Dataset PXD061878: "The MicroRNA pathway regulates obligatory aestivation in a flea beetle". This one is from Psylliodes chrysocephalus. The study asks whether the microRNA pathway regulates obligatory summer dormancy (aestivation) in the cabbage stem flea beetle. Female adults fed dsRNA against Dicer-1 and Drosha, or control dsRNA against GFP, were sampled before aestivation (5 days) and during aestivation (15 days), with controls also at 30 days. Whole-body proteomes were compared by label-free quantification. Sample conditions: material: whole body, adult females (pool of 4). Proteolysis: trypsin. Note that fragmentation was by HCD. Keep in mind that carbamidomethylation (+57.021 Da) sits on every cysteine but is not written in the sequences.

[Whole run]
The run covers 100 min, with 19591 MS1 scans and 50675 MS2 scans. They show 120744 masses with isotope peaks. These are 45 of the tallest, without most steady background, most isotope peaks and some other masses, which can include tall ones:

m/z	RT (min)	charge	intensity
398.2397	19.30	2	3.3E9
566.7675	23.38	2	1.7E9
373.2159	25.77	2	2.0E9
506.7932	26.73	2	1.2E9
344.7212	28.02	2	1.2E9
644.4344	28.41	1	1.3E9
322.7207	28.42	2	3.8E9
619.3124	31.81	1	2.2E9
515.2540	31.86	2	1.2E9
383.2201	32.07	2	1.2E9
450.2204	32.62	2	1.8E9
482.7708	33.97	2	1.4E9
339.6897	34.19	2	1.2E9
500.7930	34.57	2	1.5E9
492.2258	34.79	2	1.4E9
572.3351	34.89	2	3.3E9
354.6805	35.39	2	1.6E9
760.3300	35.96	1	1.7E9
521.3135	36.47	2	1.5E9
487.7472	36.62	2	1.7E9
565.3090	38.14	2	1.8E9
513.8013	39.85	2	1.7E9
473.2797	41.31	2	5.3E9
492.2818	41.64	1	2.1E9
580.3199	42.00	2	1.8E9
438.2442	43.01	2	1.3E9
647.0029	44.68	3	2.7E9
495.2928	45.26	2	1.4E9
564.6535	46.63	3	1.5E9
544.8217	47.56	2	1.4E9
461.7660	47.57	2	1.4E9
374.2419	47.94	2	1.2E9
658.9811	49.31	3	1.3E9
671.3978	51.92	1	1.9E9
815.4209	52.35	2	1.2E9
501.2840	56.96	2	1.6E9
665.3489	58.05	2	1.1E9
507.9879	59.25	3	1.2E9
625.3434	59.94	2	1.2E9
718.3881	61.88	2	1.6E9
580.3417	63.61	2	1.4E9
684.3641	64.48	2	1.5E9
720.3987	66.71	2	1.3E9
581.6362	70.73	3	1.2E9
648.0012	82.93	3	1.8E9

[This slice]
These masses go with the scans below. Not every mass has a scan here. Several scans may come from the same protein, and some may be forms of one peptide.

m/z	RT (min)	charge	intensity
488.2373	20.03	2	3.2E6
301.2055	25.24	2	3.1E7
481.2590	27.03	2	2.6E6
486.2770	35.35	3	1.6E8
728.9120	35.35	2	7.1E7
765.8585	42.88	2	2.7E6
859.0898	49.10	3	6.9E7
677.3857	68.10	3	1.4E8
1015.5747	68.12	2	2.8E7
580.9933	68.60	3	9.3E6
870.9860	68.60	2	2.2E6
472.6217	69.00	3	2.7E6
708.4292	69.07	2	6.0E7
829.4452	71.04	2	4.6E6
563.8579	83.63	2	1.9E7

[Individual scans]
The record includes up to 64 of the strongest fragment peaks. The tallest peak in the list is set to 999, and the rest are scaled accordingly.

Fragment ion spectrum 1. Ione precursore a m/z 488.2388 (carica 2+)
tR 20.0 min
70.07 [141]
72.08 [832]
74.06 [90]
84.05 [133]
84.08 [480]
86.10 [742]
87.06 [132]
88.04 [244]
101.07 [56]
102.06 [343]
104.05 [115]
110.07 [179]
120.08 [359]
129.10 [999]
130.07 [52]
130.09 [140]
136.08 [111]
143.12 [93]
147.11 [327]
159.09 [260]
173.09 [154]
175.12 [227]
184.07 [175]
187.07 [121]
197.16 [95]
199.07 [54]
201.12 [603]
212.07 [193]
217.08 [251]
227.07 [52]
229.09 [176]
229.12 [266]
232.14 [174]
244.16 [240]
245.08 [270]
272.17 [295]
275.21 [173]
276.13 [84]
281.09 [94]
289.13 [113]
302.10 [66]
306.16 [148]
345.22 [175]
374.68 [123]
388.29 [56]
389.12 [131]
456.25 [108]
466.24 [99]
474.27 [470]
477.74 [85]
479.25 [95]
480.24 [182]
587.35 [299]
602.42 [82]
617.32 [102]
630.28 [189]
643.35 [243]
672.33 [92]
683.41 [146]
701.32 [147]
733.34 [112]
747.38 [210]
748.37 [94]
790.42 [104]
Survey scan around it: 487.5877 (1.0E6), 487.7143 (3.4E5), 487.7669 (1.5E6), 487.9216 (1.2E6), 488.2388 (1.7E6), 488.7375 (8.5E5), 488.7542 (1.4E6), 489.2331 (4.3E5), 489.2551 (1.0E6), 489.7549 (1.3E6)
Peptide: NNCIELGR
Certainty: 99%
Source protein: Glucosidase 2 subunit beta (PSYICH_LOCUS3215, A0A9P0G9I6)
Labelled peaks:
imm E-H2O	84.05
imm L/I	86.10
a1	87.06
imm E	102.06
y1	175.12
b2-NH3	212.07
b2	229.09
y2	232.14
y3	345.22
b3	389.12
y4	474.27
y5	587.35
y6	747.38

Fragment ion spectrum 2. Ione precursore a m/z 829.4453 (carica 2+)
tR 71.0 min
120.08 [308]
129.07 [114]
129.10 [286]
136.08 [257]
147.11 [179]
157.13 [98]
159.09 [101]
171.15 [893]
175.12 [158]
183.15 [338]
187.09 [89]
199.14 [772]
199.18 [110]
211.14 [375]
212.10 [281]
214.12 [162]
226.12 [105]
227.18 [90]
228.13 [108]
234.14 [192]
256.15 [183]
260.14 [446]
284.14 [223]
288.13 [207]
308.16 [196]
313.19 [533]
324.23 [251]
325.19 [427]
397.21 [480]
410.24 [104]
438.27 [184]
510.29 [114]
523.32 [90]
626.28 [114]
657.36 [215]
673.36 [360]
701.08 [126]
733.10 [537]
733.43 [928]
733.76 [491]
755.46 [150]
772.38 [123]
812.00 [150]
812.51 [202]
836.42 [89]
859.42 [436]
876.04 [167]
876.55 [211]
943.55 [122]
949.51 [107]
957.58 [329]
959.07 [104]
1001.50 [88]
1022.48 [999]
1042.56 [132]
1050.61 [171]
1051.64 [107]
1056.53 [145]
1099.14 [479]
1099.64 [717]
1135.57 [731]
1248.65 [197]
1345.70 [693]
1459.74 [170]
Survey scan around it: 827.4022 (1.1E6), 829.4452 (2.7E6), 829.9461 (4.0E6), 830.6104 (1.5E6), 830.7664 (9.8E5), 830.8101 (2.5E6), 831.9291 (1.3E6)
Peptide: VVNPLLYSDFIYSK
Certainty: 99%
Source protein: Cytochrome P450 (PSYICH_LOCUS2249, A0A9P0CIU2)
Labelled peaks:
imm F	120.08
y1-H2O	129.10
imm Y	136.08
y1	147.11
a2	171.15
internal-PL-CO	183.15
b2	199.14
internal-PL	211.14
internal-NP	212.10
internal-VN	214.12
internal-LL	227.18
y2	234.14
b3	313.19
internal-PLL	324.23
internal-NPL	325.19
y3	397.21
b4	410.24
internal-NPLL	438.27
y4	510.29
b5	523.32
y5	657.36
y11++	673.36
y6	772.38
y7	859.42
y8	1022.48
y9	1135.57
y10	1248.65
y11	1345.70
y12	1459.74

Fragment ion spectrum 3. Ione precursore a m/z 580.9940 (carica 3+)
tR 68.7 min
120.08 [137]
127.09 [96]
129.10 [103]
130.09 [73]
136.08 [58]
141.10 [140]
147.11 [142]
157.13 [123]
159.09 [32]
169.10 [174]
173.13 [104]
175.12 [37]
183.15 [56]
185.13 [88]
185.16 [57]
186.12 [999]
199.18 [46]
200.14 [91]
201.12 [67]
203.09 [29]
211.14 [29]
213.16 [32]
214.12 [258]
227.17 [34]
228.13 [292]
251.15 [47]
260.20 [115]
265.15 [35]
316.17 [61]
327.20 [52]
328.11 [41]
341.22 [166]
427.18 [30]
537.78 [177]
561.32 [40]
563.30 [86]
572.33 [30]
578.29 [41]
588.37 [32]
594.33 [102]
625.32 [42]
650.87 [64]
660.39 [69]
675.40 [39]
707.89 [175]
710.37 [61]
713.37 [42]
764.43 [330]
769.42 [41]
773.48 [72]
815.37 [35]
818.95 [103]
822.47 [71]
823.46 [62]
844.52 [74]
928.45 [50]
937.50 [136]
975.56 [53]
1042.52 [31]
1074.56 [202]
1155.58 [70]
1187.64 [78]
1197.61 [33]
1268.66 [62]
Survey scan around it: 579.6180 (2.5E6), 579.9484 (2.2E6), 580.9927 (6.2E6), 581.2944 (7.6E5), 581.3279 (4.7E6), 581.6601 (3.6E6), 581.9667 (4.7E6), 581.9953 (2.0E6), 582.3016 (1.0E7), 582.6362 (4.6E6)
Peptide: NVINILHDFSTNIIK
Certainty: 99%
Source protein: Cytochrome P450 (PSYICH_LOCUS2249, A0A9P0CIU2)
Labelled peaks:
imm F	120.08
y1-H2O	129.10
y1-NH3	130.09
y1	147.11
internal-VI-CO	185.16
a2	186.12
internal-IL-CO	199.18
internal-IN-CO	200.14
internal-VI	213.16
b2	214.12
internal-IL	227.17
internal-IN	228.13
internal-LH	251.15
y2	260.20
b3	327.20
internal-INI	341.22
y9++	537.78
y5	588.37
y10++	594.33
y11++	650.87
y6	675.40
y12++	707.89
y13++	764.43
y7	822.47
y8	937.50
y9	1074.56
y10	1187.64

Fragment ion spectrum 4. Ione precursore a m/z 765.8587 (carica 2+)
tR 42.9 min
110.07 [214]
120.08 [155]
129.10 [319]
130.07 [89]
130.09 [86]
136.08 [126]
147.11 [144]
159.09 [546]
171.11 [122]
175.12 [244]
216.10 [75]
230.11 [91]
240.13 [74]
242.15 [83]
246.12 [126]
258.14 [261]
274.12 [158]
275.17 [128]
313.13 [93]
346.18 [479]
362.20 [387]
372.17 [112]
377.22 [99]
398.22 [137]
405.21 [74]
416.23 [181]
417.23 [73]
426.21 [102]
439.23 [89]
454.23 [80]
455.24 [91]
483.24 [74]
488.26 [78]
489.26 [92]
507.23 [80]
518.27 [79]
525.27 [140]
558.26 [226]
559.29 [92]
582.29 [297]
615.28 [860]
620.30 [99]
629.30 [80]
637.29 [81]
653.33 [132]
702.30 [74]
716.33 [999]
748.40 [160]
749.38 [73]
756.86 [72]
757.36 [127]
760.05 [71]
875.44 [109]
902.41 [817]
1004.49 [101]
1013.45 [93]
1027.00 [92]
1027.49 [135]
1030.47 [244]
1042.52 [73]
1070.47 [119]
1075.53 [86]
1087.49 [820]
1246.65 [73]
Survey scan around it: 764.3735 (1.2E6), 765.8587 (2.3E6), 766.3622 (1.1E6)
Peptide: LGSWGQWTGPDGNR
Certainty: 99%
Source protein: Glucosidase 2 subunit beta (PSYICH_LOCUS3215, A0A9P0G9I6)
Labelled peaks:
imm W	159.09
b2	171.11
y1	175.12
b3-H2O	240.13
internal-SW-CO	246.12
b3	258.14
internal-SW	274.12
y3	346.18
internal-WGQ	372.17
b4-H2O	426.21
b5-H2O	483.24
y9-NH3++	507.23
y5	558.26
y6	615.28
b6	629.30
y11++	637.29
y7	716.33
parent-H2O++	756.86
parent-H2O++ 13C	757.36
y8	902.41
y9-NH3	1013.45
y9	1030.47
y10-NH3	1070.47
y10	1087.49

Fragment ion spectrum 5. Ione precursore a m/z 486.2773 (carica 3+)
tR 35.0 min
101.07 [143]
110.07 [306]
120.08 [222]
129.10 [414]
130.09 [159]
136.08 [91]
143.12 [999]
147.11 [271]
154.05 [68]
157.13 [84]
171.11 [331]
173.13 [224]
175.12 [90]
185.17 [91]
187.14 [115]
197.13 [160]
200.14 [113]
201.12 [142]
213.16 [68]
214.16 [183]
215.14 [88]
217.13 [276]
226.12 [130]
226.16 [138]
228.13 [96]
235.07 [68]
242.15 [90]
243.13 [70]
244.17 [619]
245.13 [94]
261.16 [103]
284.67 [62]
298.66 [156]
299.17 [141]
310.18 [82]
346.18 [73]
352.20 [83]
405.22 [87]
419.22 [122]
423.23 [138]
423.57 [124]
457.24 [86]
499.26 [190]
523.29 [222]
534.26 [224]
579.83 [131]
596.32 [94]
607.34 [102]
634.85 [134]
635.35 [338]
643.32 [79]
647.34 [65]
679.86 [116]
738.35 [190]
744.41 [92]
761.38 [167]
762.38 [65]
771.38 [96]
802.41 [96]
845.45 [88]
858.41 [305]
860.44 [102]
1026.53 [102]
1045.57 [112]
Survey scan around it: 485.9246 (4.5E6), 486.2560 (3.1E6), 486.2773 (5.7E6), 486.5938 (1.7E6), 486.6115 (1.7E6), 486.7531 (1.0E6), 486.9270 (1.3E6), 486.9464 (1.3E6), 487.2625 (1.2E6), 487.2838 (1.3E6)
Peptide: AVQLSLTHSYLPK
Certainty: 99%
Source protein: Cytochrome b-c1 complex subunit 7 (PSYICH_LOCUS14193, A0A9P0GG24)
Labelled peaks:
imm Q	101.07
imm H	110.07
y1-H2O	129.10
y1-NH3	130.09
imm Y	136.08
a2	143.12
y1	147.11
b2	171.11
internal-LS-CO	173.13
internal-LT-CO	187.14
internal-LT-H2O	197.13
internal-VQ-CO	200.14
internal-LS	201.12
internal-QL-CO	214.16
internal-LT	215.14
y2-H2O	226.16
internal-VQ	228.13
internal-QL	242.15
y2	244.17
b3	299.17
internal-LTH	352.20
y7++	423.23
y9++	523.29
y10++	579.83
y5	607.34
y11-H2O++	634.85
y11-NH3++	635.35
y6	744.41
y7	845.45
y9	1045.57

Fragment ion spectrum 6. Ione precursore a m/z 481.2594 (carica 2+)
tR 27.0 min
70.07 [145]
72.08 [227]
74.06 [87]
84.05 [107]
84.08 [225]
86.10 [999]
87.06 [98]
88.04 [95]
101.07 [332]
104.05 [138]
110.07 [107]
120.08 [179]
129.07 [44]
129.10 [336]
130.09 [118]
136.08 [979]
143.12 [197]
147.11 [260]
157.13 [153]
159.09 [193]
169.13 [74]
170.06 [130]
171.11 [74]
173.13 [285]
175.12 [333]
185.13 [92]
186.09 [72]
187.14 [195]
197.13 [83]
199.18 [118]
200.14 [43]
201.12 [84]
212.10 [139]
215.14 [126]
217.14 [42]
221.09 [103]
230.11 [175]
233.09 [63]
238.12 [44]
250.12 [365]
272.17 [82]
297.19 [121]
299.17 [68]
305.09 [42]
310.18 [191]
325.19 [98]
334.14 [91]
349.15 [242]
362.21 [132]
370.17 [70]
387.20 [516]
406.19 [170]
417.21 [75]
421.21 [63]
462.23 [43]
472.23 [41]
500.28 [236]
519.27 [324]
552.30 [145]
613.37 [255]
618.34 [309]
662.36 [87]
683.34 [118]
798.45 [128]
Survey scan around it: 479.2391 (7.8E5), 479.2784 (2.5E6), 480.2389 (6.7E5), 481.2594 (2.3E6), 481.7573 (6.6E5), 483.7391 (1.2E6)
Peptide: YGQLIPDR
Certainty: 99%
Source protein: Cytochrome P450 (PSYICH_LOCUS2249, A0A9P0CIU2)
Labelled peaks:
imm P	70.07
imm Q-NH3	84.05
imm L/I	86.10
imm D	88.04
imm Q	101.07
imm Y	136.08
y1	175.12
b2	221.09
internal-GQL	299.17
b3	349.15
y6-H2O++	362.21
y3-NH3	370.17
y3	387.20
b4	462.23
y4	500.28
y5	613.37
y7	798.45

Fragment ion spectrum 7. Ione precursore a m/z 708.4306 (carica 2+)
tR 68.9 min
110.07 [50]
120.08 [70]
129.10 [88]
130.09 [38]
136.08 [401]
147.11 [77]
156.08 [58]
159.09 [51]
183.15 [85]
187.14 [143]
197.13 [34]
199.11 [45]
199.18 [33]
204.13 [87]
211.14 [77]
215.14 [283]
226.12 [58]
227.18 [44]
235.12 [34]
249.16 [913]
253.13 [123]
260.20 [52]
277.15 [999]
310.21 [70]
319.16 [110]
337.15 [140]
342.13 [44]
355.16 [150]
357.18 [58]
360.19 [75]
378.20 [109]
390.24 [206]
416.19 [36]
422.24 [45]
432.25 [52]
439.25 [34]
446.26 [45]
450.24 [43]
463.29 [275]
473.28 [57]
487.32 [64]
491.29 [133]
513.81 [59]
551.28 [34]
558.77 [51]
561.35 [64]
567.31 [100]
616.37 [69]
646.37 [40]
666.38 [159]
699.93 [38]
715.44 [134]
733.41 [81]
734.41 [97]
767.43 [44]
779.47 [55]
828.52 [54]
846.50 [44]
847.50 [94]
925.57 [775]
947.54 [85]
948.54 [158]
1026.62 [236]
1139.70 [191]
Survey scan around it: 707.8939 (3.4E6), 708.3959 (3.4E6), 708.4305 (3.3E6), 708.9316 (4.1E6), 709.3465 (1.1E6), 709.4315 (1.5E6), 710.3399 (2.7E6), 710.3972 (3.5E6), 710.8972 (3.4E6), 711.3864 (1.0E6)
Peptide: LYLTPIVEQVIK
Certainty: 99%
Source protein: Cytochrome b-c1 complex subunit 7 (PSYICH_LOCUS14193, A0A9P0GG24)
Labelled peaks:
y1-H2O	129.10
y1-NH3	130.09
imm Y	136.08
y1	147.11
internal-PI-CO	183.15
internal-LT-CO	187.14
internal-LT-H2O	197.13
internal-TP	199.11
internal-PI	211.14
internal-LT	215.14
a2	249.16
y2	260.20
b2	277.15
internal-PIV	310.21
internal-VEQ	357.18
internal-YLT-H2O	360.19
internal-YLT	378.20
b3	390.24
internal-PIVE	439.25
y8++	463.29
b4-H2O	473.28
y4	487.32
b4	491.29
y9++	513.81
y10-H2O++	561.35
internal-PIVEQ	567.31
y5	616.37
internal-PIVEQV	666.38
y6	715.44
y7	828.52
y8	925.57
y9	1026.62
y10	1139.70

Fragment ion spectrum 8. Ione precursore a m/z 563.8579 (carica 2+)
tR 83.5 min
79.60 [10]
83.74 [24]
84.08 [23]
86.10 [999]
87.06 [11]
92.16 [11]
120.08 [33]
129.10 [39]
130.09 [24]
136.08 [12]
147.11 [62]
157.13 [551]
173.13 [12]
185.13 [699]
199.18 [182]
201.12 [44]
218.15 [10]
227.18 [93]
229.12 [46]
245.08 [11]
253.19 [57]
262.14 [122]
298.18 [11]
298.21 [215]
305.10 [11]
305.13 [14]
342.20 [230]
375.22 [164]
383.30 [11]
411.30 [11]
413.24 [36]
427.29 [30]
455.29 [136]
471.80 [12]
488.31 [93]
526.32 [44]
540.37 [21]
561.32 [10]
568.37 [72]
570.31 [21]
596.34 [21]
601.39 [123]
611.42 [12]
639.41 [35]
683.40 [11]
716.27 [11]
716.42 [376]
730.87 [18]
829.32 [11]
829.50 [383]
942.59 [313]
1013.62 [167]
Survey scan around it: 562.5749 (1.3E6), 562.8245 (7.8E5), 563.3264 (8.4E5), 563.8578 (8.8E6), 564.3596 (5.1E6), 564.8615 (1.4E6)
Peptide: LALLDLLLDK
Certainty: 99%
Source protein: Cytochrome P450 (PSYICH_LOCUS2249, A0A9P0CIU2)
Labelled peaks:
imm K-NH3	84.08
imm L/I	86.10
y1-H2O	129.10
y1-NH3	130.09
y1	147.11
a2	157.13
b2	185.13
internal-LL-CO	199.18
internal-LD-CO	201.12
internal-LL	227.18
internal-LD	229.12
y2	262.14
b3	298.21
internal-LLD	342.20
y3	375.22
a4	383.30
b4	411.30
internal-ALLD	413.24
internal-LLDL	455.29
y8++	471.80
y4	488.31
b5	526.32
y5	601.39
a6	611.42
b6	639.41
y6	716.42
y7	829.50
y8	942.59
y9	1013.62

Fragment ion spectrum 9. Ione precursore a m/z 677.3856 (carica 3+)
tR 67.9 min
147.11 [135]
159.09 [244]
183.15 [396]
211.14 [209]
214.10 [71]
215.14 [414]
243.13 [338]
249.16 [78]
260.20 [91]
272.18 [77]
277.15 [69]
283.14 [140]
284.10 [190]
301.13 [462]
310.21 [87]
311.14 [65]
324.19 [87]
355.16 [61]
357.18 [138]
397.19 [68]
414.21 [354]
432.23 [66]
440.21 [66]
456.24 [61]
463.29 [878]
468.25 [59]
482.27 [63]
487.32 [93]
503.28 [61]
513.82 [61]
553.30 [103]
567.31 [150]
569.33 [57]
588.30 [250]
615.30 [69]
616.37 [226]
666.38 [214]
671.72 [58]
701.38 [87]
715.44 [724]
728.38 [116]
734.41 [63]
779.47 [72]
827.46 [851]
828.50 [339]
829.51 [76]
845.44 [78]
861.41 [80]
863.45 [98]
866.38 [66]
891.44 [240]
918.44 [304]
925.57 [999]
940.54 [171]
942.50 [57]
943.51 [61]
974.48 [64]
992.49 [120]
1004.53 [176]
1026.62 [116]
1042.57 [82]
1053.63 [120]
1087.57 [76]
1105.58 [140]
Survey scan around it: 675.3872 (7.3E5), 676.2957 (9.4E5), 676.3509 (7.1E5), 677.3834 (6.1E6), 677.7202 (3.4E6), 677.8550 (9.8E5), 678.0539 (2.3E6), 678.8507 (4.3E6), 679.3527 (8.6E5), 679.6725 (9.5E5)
Against scan 7, the neutral mass is about 614.29 Da heavier. Shared peaks include that scan's y2, y4, y5, y6, y8, y8++, y9 and y9++. Shifted by that mass: that scan's b2 to 891.44 (b7 here), b3 to 1004.53 (b8 here), b4 to 1105.58 (b9 here).
Peptide: LEEDKLYLTPIVEQVIK
Certainty: 99%
Source protein: Cytochrome b-c1 complex subunit 7 (PSYICH_LOCUS14193, A0A9P0GG24)
Labelled peaks:
y1	147.11
internal-PI-CO	183.15
internal-PI	211.14
a2	215.14
b2	243.13
internal-LY-CO	249.16
y2	260.20
internal-LY	277.15
internal-PIV	310.21
internal-VEQ	357.18
internal-VEQV	456.24
y8++	463.29
y4	487.32
y9++	513.82
b9++	553.30
internal-PIVEQ	567.31
b5	615.30
y5	616.37
internal-PIVEQV	666.38
y6	715.44
b6	728.38
a7	863.45
b7	891.44
y8	925.57
b8	1004.53
y9	1026.62
b9-H2O	1087.57
b9	1105.58

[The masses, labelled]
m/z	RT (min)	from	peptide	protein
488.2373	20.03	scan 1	NNCIELGR	Glucosidase 2 subunit beta (A0A9P0G9I6)
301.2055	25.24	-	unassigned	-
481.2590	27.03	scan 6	YGQLIPDR	Cytochrome P450 (A0A9P0CIU2)
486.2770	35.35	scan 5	AVQLSLTHSYLPK	Cytochrome b-c1 complex subunit 7 (A0A9P0GG24)
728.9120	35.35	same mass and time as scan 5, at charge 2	AVQLSLTHSYLPK	Cytochrome b-c1 complex subunit 7 (A0A9P0GG24)
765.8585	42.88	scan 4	LGSWGQWTGPDGNR	Glucosidase 2 subunit beta (A0A9P0G9I6)
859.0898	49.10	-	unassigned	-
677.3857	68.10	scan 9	LEEDKLYLTPIVEQVIK	Cytochrome b-c1 complex subunit 7 (A0A9P0GG24)
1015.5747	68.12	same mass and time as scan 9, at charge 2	LEEDKLYLTPIVEQVIK	Cytochrome b-c1 complex subunit 7 (A0A9P0GG24)
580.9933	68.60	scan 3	NVINILHDFSTNIIK	Cytochrome P450 (A0A9P0CIU2)
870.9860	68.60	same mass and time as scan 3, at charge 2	NVINILHDFSTNIIK	Cytochrome P450 (A0A9P0CIU2)
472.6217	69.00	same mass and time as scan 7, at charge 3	LYLTPIVEQVIK	Cytochrome b-c1 complex subunit 7 (A0A9P0GG24)
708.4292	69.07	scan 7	LYLTPIVEQVIK	Cytochrome b-c1 complex subunit 7 (A0A9P0GG24)
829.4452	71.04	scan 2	VVNPLLYSDFIYSK	Cytochrome P450 (A0A9P0CIU2)
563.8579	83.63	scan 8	LALLDLLLDK	Cytochrome P450 (A0A9P0CIU2)

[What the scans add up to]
- Scans 1 and 4: 2 peptides of Glucosidase 2 subunit beta (PSYICH_LOCUS3215, A0A9P0G9I6). These scans cover residues 127-134 and 453-466 of its 534 residues.
- Scans 2, 3, 6 and 8: 4 peptides of Cytochrome P450 (PSYICH_LOCUS2249, A0A9P0CIU2). These scans cover residues 109-130, 139-153 and 175-184 of its 236 residues.
- Scans 5, 7 and 9: 3 peptides of Cytochrome b-c1 complex subunit 7 (PSYICH_LOCUS14193, A0A9P0GG24). These scans cover residues 64-76 and 82-98 of its 110 residues.